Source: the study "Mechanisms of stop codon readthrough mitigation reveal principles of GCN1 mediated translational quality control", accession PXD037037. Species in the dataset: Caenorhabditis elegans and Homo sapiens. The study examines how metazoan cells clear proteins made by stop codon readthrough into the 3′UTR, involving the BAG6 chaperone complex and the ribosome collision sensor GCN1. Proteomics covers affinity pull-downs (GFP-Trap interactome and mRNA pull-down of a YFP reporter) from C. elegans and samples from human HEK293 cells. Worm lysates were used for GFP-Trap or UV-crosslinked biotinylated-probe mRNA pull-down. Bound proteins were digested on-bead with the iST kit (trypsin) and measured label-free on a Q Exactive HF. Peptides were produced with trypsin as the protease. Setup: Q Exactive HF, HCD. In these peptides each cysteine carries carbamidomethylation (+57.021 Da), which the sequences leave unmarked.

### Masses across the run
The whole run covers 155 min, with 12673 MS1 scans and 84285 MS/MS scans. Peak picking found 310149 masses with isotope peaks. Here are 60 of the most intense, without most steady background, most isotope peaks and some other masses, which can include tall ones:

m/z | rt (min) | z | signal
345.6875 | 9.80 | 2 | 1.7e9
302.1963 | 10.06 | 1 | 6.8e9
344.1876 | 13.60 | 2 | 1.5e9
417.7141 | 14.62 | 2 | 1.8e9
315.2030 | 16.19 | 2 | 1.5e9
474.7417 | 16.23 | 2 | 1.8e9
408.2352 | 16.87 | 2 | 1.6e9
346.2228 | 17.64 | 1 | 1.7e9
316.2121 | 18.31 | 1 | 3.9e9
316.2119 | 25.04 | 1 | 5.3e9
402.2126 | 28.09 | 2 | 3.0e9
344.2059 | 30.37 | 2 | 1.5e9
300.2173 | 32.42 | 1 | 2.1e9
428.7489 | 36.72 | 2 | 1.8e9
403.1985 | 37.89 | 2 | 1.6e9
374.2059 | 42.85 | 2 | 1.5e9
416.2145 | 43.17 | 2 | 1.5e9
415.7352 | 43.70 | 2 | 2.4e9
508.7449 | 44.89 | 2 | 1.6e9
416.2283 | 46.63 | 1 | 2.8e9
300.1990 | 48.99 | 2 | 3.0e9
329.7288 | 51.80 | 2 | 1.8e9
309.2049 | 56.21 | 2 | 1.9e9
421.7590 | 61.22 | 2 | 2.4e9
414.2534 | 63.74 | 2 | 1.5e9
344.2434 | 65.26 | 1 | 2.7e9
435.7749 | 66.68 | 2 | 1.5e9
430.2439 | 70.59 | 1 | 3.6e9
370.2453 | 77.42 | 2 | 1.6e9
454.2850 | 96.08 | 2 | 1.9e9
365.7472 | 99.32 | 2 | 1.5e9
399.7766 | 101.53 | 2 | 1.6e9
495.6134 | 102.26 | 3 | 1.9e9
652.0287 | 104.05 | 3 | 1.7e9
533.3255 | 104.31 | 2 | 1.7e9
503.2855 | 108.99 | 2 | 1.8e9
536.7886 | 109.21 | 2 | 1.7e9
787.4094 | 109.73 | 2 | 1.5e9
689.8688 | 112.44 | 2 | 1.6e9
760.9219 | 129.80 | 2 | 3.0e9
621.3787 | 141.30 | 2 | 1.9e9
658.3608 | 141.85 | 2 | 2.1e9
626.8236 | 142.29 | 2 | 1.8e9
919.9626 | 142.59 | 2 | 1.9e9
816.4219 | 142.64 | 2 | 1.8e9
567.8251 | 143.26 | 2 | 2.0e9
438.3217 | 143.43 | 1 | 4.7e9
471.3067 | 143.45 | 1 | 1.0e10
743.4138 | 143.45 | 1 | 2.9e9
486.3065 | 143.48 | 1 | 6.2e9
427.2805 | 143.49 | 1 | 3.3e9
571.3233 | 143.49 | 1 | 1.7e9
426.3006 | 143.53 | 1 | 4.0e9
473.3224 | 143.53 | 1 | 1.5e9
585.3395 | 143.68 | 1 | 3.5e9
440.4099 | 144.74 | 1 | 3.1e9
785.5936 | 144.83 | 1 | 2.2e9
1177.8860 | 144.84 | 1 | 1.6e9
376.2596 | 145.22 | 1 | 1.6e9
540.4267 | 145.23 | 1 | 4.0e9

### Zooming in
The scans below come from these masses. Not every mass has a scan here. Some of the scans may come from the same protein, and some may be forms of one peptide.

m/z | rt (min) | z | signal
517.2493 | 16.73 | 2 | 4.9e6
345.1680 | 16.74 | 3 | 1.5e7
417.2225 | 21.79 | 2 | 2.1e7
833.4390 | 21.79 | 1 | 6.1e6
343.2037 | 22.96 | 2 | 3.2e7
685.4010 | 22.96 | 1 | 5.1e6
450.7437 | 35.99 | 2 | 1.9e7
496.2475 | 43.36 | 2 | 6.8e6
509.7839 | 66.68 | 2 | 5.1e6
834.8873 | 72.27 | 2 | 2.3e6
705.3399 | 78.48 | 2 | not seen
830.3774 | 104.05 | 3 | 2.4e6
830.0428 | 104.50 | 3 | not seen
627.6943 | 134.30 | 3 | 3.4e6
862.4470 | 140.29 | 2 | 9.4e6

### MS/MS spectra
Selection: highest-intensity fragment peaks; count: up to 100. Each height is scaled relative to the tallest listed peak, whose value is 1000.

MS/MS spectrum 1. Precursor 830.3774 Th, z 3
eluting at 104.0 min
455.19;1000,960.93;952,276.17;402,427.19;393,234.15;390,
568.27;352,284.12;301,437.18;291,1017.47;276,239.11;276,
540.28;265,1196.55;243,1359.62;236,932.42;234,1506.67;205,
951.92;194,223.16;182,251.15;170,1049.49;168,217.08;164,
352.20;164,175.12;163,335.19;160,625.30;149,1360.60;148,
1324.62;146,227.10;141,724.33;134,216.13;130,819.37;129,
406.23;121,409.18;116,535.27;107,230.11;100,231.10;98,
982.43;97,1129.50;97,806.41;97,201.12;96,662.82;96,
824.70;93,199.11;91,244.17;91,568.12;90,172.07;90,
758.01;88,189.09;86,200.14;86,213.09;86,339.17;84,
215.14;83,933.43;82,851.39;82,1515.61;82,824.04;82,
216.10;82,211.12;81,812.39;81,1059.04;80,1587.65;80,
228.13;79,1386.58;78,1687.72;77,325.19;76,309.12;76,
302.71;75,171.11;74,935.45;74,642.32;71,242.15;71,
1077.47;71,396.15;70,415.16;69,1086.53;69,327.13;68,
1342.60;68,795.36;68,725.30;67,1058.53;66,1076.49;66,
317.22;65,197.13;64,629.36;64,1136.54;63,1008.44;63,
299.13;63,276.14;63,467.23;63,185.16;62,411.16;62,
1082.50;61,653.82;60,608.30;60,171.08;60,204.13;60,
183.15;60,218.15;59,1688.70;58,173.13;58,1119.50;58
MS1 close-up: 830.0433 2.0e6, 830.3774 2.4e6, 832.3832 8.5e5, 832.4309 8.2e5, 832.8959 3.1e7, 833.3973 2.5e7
Annotation: y2+ +SK at 234.15; y3+ +T at 335.19; y4+ +A at 406.23; y5+ +E at 535.27; y7+ +RD at 806.41; y8+ +E at 935.45; y9+ +N at 1049.49; y10+ +F at 1196.55; y11+ +Y at 1359.62; y12+ +F at 1506.67; y13++ +M at 819.37; y15++ +PE at 932.42; y16++ +G at 960.93; y17++ +I at 1017.47; y18+++ +H at 724.33; y19+++ +T at 758.01; b2+ +SE at 217.08; b4+ +TH at 455.19; b5+ +I at 568.27; b6+ +G at 625.30; b8+ +PE at 851.39; b9+ +M at 982.43; b10+ +F at 1129.50; b18++ at 1077.47; y2-H2O+ at 216.13; y11-NH3+ at 1342.60; y16-H2O++ at 951.92; b4-H2O+ at 437.18; a2+ at 189.09; a4+ at 427.19; a5+ at 540.28; prec-H2O+++ at 824.04; int(IG) at 171.11; int(PE-CO) at 199.11; int(TH-CO) at 211.12; int(ET-H2O) at 213.09; int(HI-CO) at 223.16; int(PE) at 227.10; int(ET) at 231.10; int(TH) at 239.11; int(HI) at 251.15; int(GPE) at 284.12; int(THI) at 352.20; int(GPEM) at 415.16
Top hit: SETHIGPEMFYFNERDEATSK with an M+1 precursor
Estimated confidence: almost certain
Other candidates: n/a

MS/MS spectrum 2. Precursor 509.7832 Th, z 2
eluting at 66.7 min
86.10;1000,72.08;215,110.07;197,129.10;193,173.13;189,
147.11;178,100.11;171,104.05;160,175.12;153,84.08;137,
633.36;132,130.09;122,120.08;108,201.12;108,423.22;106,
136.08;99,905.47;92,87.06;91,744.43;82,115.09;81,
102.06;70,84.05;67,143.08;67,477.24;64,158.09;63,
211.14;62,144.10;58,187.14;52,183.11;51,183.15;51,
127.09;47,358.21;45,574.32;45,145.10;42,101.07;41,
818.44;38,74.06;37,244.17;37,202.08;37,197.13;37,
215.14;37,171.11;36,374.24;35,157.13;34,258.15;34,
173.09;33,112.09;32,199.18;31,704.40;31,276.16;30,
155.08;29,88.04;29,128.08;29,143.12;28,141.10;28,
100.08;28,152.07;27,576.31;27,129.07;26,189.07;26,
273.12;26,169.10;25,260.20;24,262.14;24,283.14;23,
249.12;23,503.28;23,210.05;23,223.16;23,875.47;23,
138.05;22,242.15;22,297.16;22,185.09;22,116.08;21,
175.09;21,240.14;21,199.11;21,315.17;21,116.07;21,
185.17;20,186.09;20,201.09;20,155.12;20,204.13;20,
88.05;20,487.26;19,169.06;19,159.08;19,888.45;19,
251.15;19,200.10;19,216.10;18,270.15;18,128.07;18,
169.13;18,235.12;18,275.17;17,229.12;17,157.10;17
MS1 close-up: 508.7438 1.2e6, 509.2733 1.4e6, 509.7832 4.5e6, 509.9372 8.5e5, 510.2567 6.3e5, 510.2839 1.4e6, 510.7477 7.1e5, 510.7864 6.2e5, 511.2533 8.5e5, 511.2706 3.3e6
Annotation: y1+ +K at 147.11; y2+ +E at 276.16; y3+ +F at 423.22; y5+ +PI at 633.36; y6+ +A at 704.40; y7+ +N at 818.44; y8+ +S at 905.47; b2+ +IS at 201.12; b3+ +N at 315.17; y1-H2O+ at 129.10; y1-NH3+ at 130.09; y2-H2O+ at 258.15; y8-NH3+ at 888.45; b2-H2O+ at 183.11; b3-H2O+ at 297.16; a2+ at 173.13; int(SNA) at 273.12; int(NAP) at 283.14; int(PIF) at 358.21; int(PIFE) at 487.26; immonium E-H2O at 84.05; immonium K-NH3 at 84.08; immonium L/I at 86.10; immonium N at 87.06; immonium E at 102.06; immonium F at 120.08
Top hit: ISNAPIFEK
Estimated confidence: almost certain
Other candidates: n/a

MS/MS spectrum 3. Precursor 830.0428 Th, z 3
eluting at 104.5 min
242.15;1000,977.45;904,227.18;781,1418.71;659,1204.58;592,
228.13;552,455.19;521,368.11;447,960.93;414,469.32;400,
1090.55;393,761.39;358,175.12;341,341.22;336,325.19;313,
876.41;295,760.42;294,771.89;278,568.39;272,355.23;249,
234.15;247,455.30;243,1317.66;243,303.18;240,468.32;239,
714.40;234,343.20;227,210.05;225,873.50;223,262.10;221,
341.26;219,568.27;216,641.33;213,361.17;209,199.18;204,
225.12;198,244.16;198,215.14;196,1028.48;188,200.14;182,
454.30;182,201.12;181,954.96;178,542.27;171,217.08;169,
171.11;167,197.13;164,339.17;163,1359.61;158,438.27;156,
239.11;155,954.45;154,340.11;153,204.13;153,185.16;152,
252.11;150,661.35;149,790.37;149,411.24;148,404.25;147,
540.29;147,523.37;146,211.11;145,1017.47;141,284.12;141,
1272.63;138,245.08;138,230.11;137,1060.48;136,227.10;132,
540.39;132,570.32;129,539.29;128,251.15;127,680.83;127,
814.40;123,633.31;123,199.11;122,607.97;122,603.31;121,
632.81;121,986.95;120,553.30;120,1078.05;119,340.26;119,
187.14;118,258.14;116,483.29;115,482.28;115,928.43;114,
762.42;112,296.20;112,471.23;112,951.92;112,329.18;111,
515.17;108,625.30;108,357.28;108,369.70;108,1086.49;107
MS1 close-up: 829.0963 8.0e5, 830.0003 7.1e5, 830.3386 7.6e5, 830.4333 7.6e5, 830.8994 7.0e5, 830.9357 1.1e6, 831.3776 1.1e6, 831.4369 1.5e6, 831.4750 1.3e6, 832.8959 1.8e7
Annotation: y2+ +SK at 234.15; y11+ at 1359.61; y16++ at 960.93; y17++ +I at 1017.47; b2+ +SE at 217.08; b4+ +TH at 455.19; b5+ +I at 568.27; b6+ +G at 625.30; y16-H2O++ at 951.92
Top hit: SETHIGPEMFYFNERDEATSK
Estimated confidence: highly likely
Other candidates: n/a
Probable second peptide in the scan: LQTLNLTDSELEQR, charge 2, m/z 830.43; its peaks: y1+ at 175.12; b2+ at 242.15; y2+ at 303.18; b3+ at 343.20; y7+ at 876.41; y8+ at 977.45; y10+ at 1204.58; y12+ at 1418.71

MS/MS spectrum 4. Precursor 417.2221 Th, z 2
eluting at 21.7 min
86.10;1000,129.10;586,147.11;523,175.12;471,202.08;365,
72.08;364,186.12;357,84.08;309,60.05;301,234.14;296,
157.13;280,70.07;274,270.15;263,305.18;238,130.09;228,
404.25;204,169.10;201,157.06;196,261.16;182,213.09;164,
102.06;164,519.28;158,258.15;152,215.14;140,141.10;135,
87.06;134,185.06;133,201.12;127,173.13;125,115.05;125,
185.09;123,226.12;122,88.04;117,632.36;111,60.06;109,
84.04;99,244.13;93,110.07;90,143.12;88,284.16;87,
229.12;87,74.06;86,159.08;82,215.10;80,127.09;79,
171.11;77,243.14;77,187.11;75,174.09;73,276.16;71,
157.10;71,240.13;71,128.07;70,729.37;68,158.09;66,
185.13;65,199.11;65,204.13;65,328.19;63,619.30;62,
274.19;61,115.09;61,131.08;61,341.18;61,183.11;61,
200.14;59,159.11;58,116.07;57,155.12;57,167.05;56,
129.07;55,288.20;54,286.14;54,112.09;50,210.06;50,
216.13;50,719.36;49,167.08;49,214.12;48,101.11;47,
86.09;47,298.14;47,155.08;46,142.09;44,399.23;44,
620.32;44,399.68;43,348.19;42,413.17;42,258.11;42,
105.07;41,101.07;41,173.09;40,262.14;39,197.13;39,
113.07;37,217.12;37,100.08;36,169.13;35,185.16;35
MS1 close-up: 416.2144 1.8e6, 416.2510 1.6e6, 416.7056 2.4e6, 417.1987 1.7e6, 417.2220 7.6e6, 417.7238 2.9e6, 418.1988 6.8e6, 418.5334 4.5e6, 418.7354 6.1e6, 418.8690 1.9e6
Annotation: y1+ +K at 147.11; y2+ +S at 234.14; y3+ +A at 305.18; y4+ +V at 404.25; y5+ +D at 519.28; y6+ +L at 632.36; b2+ +SN at 202.08; y1-H2O+ at 129.10; y1-NH3+ at 130.09; y2-H2O+ at 216.13; y2-NH3+ at 217.12; y7-NH3+ at 729.37; b2-NH3+ at 185.06; b3-NH3+ at 298.14; b4-NH3+ at 413.17; a1+ at 60.05; a2+ at 174.09; int(VAS-H2O) at 240.13; int(VAS) at 258.15; int(DVA) at 286.14; int(LDV) at 328.19; int(LDVA) at 399.23; immonium V at 72.08; immonium K-NH3 at 84.08; immonium L/I at 86.10; immonium N at 87.06; immonium D at 88.04; immonium K at 101.11
Top hit: SNLDVASK
Estimated confidence: almost certain
Other candidates: n/a

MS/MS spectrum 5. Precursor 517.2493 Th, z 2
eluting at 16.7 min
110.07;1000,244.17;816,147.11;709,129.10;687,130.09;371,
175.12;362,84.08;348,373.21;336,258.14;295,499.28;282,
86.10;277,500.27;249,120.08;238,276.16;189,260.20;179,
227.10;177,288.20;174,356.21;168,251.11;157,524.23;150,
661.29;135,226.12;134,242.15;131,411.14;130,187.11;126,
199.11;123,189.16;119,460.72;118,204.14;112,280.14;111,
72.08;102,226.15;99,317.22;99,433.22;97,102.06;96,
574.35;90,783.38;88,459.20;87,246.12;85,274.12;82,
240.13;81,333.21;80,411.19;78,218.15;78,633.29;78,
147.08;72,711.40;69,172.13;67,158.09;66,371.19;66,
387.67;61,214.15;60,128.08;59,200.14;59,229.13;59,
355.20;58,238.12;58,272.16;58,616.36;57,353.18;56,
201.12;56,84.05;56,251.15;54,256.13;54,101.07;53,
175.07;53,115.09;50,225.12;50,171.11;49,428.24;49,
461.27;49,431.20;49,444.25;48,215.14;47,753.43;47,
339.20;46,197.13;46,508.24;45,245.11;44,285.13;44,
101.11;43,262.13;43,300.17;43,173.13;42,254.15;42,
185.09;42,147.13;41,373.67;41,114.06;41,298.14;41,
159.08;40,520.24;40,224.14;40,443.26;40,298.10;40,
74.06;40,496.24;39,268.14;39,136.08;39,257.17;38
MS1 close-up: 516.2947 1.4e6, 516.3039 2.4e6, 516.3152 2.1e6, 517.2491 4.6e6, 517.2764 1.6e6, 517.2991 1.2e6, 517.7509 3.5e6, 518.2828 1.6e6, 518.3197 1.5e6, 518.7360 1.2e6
Annotation: y1+ +K at 147.11; y2+ +E at 276.16; y3+ +P at 373.21; y6+ +CLH at 783.38; y7++ +H at 460.72; b1+ +(ac)-A at 114.06; b2+ +H at 251.11; b3+ +C at 411.14; b4+ +L at 524.23; b5+ +H at 661.29; y1-H2O+ at 129.10; y1-NH3+ at 130.09; y2-H2O+ at 258.14; y3-H2O+ at 355.20; a5+ at 633.29; prec-H2O++ at 508.24; immonium E-H2O at 84.05; immonium K-NH3 at 84.08; immonium L/I at 86.10; immonium K at 101.11; immonium E at 102.06; immonium H at 110.07
Top hit: (ac)-AHCLHPEK
Estimated confidence: almost certain
Other candidates: n/a

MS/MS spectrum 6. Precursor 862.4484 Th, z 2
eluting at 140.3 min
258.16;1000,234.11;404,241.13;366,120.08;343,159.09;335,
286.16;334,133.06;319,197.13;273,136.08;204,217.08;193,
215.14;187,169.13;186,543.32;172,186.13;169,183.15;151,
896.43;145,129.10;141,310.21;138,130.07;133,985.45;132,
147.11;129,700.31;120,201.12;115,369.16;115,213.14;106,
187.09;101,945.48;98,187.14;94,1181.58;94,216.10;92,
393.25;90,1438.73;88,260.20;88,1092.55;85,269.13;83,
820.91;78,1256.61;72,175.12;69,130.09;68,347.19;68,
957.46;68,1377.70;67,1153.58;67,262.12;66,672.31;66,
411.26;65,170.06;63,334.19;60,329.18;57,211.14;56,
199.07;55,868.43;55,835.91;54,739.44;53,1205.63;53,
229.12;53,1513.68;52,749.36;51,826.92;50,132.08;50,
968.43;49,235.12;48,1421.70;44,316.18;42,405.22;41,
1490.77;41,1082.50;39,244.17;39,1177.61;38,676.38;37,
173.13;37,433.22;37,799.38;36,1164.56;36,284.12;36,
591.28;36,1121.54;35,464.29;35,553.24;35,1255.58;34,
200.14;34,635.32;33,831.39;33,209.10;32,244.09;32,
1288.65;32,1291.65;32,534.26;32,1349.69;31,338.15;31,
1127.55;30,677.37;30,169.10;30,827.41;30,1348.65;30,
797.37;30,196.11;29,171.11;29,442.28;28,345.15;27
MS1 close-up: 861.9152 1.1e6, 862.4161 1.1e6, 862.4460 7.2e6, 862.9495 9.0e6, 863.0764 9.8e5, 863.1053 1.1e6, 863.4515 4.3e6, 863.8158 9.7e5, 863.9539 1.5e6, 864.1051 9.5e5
Annotation: y1+ +N at 133.06; y2+ +T at 234.11; y3+ +L at 347.19; y5+ +PV at 543.32; y7+ +PV at 739.44; y11+ at 1177.61; y12+ +N at 1291.65; y13+ +F at 1438.73; b2+ +WV at 286.16; b3+ +F at 433.22; b8+ at 985.45; b9+ +P at 1082.50; b10+ +V at 1181.58; b10++ at 591.28; b12+ +PV at 1377.70; b13+ +L at 1490.77; y2-H2O+ at 216.10; y2-NH3+ at 217.08; y3-H2O+ at 329.18; y13-NH3+ at 1421.70; b8-NH3+ at 968.43; b10-NH3+ at 1164.56; a2+ at 258.16; a3+ at 405.22; a8+ at 957.46; a10+ at 1153.58; int(PV-CO) at 169.13; int(LT-CO) at 187.14; int(PV) at 197.13; int(AH) at 209.10; int(LT) at 215.14; int(HP) at 235.12; int(FN) at 262.12; int(PVL) at 310.21; int(HPV) at 334.19; int(EAH) at 338.15; int(PVPV) at 393.25; int(PVLT) at 411.26; immonium F at 120.08; immonium W at 159.09
Top hit: WVFNTEAHPVPVLTN
Estimated confidence: almost certain
Other candidates: n/a

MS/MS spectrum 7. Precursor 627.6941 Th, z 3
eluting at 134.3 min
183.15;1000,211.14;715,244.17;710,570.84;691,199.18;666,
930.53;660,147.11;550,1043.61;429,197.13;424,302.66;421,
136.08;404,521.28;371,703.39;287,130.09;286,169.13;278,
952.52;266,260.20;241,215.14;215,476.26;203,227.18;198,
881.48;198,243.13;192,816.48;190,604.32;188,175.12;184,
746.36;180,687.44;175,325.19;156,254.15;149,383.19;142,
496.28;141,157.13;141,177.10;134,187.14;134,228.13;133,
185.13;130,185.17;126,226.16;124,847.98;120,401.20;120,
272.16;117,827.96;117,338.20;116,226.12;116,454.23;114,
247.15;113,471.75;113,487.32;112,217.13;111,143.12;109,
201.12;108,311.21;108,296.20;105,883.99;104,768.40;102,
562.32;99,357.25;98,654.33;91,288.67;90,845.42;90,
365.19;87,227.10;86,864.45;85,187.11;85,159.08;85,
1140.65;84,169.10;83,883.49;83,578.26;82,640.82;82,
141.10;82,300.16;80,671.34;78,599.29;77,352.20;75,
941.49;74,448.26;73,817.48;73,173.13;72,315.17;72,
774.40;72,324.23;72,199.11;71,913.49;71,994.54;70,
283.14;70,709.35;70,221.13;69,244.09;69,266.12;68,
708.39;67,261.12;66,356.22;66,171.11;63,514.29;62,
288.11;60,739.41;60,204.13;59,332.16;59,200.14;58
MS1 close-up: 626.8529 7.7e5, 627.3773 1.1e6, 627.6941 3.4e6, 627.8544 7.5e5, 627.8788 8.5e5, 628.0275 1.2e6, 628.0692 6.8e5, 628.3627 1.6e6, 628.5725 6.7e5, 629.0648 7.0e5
Annotation: y1+ +K at 147.11; y2+ +P at 244.17; y3+ +L at 357.25; y6+ +SYT at 708.39; y8+ +PF at 952.52; y15++ at 827.96; b2+ +IL at 227.18; b3+ +P at 324.23; y1-NH3+ at 130.09; y2-H2O+ at 226.16; b13-H2O++ at 703.39; a2+ at 199.18; int(PAG) at 226.12; int(QVP) at 325.19; int(PFS) at 332.16; int(PAGIH) at 476.26; int(PAGIHQ) at 604.32; int(PFSYTL) at 709.35; immonium Y at 136.08
Top hit: ILPAGIHQVPFSYTLPK
Estimated confidence: highly likely
Other candidates: n/a
Probable second peptide in the scan: LPLNESLNLLK, charge 2, m/z 627.38; its peaks: b2+ at 211.14; y2+ at 260.20; y4+ at 487.32; y6+ at 687.44; y7+ at 816.48; b8+ at 881.48; y8+ at 930.53; y9+ at 1043.61

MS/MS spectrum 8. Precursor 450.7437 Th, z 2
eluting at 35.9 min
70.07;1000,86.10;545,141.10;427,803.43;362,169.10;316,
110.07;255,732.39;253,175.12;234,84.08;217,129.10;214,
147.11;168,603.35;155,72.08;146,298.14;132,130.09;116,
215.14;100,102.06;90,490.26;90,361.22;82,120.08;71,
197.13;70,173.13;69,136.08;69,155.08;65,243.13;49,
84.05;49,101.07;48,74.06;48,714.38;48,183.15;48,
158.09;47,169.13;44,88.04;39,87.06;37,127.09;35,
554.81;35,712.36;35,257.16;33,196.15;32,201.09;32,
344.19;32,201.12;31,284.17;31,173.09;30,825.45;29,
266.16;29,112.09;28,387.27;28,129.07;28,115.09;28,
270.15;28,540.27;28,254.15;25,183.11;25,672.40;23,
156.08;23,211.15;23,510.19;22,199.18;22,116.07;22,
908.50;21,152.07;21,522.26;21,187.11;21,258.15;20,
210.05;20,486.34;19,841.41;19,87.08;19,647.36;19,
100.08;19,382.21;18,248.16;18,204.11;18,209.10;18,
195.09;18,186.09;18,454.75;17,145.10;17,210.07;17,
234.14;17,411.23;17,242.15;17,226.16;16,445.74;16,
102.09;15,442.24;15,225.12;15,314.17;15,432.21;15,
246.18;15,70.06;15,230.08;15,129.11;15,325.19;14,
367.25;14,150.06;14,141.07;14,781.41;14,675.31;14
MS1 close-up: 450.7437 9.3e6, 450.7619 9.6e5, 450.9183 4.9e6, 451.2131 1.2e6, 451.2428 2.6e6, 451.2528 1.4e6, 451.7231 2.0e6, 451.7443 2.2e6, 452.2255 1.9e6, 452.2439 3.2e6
Annotation: y1+ +R at 175.12; y3+ +SV at 361.22; y4+ +E at 490.26; y5+ +L at 603.35; y6+ +E at 732.39; y7+ +A at 803.43; b2+ +PA at 169.10; b3+ +E at 298.14; b4+ +L at 411.23; y1-NH3+ at 158.09; y2-NH3+ at 257.16; y3-NH3+ at 344.19; y6-H2O+ at 714.38; a2+ at 141.10; a3+ at 270.15; int(AE-CO) at 173.09; int(SV) at 187.11; int(AE) at 201.09; int(EL-CO) at 215.14; int(EL-H2O) at 225.12; int(EL) at 243.13; int(AEL) at 314.17; immonium P at 70.07; immonium V at 72.08; immonium E-H2O at 84.05; immonium L/I at 86.10; immonium E at 102.06; immonium R-NH3 at 112.09; immonium R at 129.11
Top hit: PAELESVR
Estimated confidence: almost certain
Other candidates: n/a

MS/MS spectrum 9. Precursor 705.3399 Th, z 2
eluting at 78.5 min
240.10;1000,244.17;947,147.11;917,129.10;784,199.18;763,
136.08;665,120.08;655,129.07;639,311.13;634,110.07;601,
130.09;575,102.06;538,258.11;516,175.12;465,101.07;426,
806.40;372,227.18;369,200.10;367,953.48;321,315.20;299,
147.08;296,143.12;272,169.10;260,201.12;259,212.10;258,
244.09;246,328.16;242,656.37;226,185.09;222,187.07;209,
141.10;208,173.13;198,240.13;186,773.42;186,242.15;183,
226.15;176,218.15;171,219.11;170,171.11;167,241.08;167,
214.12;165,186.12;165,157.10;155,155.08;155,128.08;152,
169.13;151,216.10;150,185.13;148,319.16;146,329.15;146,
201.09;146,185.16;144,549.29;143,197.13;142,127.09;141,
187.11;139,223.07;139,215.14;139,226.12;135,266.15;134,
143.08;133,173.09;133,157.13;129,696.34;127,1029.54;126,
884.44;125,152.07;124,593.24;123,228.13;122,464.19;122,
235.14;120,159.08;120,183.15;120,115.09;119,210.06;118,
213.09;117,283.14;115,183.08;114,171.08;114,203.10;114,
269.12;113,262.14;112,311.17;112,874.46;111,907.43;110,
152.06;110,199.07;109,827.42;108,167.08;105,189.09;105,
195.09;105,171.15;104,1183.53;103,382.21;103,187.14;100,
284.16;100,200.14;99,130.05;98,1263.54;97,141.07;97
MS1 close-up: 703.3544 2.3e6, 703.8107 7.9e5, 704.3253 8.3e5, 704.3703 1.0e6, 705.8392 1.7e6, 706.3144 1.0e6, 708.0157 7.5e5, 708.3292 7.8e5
Annotation: y1+ +K at 147.11; y2+ +P at 244.17; y3+ +A at 315.20; y8+ at 806.40; y9+ +F at 953.48; b2+ +EQ at 258.11; b3+ +A at 329.15; y1-H2O+ at 129.10; y1-NH3+ at 130.09; y2-H2O+ at 226.15; b2-H2O+ at 240.10; b2-NH3+ at 241.08; b3-H2O+ at 311.13; a1+ at 102.06; int(QAQ) at 328.16; immonium Q at 101.07; immonium F at 120.08
Top hit: EQAQFGEASFAPK
Estimated confidence: almost certain
Other candidates: n/a

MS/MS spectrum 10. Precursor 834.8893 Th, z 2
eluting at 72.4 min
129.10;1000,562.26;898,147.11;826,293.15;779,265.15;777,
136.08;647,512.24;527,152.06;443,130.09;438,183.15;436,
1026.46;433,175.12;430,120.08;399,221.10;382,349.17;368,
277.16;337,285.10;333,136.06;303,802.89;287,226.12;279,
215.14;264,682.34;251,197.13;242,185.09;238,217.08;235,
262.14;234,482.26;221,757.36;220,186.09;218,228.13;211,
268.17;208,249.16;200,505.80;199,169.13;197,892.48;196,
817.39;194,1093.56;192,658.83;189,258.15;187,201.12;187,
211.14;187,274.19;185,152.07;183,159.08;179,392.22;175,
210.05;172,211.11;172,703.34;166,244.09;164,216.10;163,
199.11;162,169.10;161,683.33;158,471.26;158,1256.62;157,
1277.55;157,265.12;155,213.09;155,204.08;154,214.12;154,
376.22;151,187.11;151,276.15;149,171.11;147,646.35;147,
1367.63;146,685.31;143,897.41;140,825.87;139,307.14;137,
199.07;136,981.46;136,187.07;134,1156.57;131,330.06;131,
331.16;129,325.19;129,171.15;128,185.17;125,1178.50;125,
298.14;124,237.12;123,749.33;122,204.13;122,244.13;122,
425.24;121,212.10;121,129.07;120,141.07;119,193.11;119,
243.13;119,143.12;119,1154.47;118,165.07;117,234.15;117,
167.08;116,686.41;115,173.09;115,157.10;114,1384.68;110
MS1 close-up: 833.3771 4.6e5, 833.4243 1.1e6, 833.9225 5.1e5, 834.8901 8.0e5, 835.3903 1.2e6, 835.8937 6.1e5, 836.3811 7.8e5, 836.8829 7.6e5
Annotation: y1+ +K at 147.11; y2+ +D at 262.14; y3+ +S at 349.17; y4+ +Y at 512.24; y6+ +GI at 682.34; y8+ +PL at 892.48; y10+ +NS at 1093.56; y11+ +Y at 1256.62; y12+ +Q at 1384.68; b2+ +HM(ox) at 285.10; y1-H2O+ at 129.10; y1-NH3+ at 130.09; y2-H2O+ at 244.13; y13-H2O++ at 757.36; b2-CH4SO+ at 221.10; b9-H2O+ at 1026.46; prec-CH4SO++ at 802.89; prec-H2O++ at 825.87; int(PLG) at 268.17; immonium Y at 136.08
Top hit: HM(ox)QYNSPLGIYSDK
Estimated confidence: almost certain
Other candidates: n/a

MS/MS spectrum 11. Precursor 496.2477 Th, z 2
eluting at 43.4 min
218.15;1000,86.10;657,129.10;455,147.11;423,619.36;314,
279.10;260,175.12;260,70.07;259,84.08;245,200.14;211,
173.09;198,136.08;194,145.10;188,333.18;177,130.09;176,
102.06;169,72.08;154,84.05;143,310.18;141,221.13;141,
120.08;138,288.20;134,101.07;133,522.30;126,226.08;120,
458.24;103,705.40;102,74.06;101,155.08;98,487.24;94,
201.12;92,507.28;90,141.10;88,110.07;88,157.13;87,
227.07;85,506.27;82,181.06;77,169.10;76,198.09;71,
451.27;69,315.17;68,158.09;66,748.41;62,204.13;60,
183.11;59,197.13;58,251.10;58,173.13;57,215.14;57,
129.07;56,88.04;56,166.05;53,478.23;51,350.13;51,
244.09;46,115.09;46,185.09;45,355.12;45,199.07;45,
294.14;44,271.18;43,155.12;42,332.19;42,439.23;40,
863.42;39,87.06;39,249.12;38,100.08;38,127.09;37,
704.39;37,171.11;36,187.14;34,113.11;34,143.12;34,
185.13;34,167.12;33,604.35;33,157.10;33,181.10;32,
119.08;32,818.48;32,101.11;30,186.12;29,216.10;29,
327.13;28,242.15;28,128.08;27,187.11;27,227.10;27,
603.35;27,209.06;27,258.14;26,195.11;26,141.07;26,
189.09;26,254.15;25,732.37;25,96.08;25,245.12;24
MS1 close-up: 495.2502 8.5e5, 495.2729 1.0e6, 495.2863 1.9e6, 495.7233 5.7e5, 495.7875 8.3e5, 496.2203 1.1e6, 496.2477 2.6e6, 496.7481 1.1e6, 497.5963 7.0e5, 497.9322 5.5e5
Annotation: y1+ +R at 175.12; y2+ +L at 288.20; y3+ +Y at 451.27; y4+ +A at 522.30; y5+ +P at 619.36; y5++ at 310.18; y6+ +E at 748.41; y7+ +D at 863.42; b2+ +QD at 244.09; y1-NH3+ at 158.09; y2-NH3+ at 271.18; b2-H2O+ at 226.08; b2-NH3+ at 227.07; b3-H2O+ at 355.12; a1+ at 101.07; a2+ at 216.10; prec-H2O++ at 487.24; immonium P at 70.07; immonium E-H2O at 84.05; immonium L/I at 86.10; immonium D at 88.04; immonium E at 102.06; immonium Y at 136.08
Top hit: QDEPAYLR
Estimated confidence: almost certain
Other candidates: n/a

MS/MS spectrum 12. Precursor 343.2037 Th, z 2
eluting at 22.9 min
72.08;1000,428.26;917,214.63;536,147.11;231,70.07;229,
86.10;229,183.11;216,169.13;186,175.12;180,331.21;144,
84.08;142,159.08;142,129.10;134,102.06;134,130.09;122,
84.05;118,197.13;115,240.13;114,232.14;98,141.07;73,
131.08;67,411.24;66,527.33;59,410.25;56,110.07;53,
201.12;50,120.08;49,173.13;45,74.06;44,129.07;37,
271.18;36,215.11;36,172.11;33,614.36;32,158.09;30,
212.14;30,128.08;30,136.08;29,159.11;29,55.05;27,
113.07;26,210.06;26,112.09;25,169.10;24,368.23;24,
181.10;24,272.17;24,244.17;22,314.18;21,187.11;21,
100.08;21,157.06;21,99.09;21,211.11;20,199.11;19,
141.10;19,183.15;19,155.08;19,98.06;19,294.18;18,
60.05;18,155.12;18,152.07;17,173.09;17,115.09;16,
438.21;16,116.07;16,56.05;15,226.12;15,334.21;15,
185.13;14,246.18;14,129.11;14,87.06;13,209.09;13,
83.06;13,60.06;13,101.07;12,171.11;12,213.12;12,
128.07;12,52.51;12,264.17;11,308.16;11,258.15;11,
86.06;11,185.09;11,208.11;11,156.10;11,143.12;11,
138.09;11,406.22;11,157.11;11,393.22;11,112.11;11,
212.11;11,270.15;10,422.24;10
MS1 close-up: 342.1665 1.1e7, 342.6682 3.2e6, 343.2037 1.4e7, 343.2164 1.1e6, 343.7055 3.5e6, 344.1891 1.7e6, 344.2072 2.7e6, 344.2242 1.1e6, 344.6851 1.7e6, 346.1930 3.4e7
Annotation: y1+ +R at 175.12; y2+ +G at 232.14; y3+ +V at 331.21; y4+ +P at 428.26; y4++ at 214.63; y5+ +V at 527.33; y5++ at 264.17; y6+ +S at 614.36; b2+ +AS at 159.08; b3+ +V at 258.15; y1-H2O+ at 157.11; y1-NH3+ at 158.09; y2-NH3+ at 215.11; y3-NH3+ at 314.18; y4-H2O+ at 410.25; y4-NH3+ at 411.24; b2-H2O+ at 141.07; b3-H2O+ at 240.13; a2+ at 131.08; int(SV-CO) at 159.11; int(SV-H2O) at 169.10; int(VP-CO) at 169.13; int(SV) at 187.11; int(VP) at 197.13; immonium S at 60.05; immonium P at 70.07; immonium V at 72.08; immonium R-NH3 at 112.09; immonium R at 129.11
Top hit: ASVPVGR
Estimated confidence: highly likely
Other candidates: n/a

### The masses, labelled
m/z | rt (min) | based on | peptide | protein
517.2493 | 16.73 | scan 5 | (ac)-AHCLHPEK | decr-1.1
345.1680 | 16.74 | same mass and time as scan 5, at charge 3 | (ac)-AHCLHPEK | decr-1.1
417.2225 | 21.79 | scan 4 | SNLDVASK | mans-2
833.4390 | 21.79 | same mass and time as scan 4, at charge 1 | SNLDVASK | mans-2
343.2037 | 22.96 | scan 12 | ASVPVGR | decr-1.1
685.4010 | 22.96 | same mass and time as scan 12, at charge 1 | ASVPVGR | decr-1.1
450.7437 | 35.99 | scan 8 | PAELESVR | sly-1
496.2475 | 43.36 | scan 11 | QDEPAYLR | alp-1
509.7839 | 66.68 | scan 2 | ISNAPIFEK | mans-2
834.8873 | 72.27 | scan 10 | HM(ox)QYNSPLGIYSDK | alp-1
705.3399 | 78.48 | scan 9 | EQAQFGEASFAPK | arrd-17
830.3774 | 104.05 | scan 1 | SETHIGPEMFYFNERDEATSK with an M+1 precursor | mans-2
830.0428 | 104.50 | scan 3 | SETHIGPEMFYFNERDEATSK | mans-2
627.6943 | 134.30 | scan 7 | ILPAGIHQVPFSYTLPK | arrd-17
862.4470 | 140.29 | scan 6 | WVFNTEAHPVPVLTN | mans-2

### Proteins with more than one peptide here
- Scans 1, 2, 3, 4 and 6: 4 peptides of Mannosyl-oligosaccharide 1,2-alpha-mannosidase mans-2 (mans-2, Q18788). These scans cover residues 271-278, 309-317, 463-483 and 576-590 of its 590 residues.
- Scans 5 and 12: 2 peptides of Uncharacterized oxidoreductase F53C11.3 (decr-1.1, Q93761). These scans cover residues 2-9 and 234-240 of its 313 residues.
- Scans 7 and 9: 2 peptides of Arrestin domain-containing protein 17 (arrd-17, O45782). These scans cover residues 95-111 and 408-420 of its 426 residues.
- Scans 10 and 11: 2 peptides of PDZ and LIM domain protein Zasp (alp-1, G5EFL5). These scans cover residues 140-153 and 179-186 of its 1424 residues.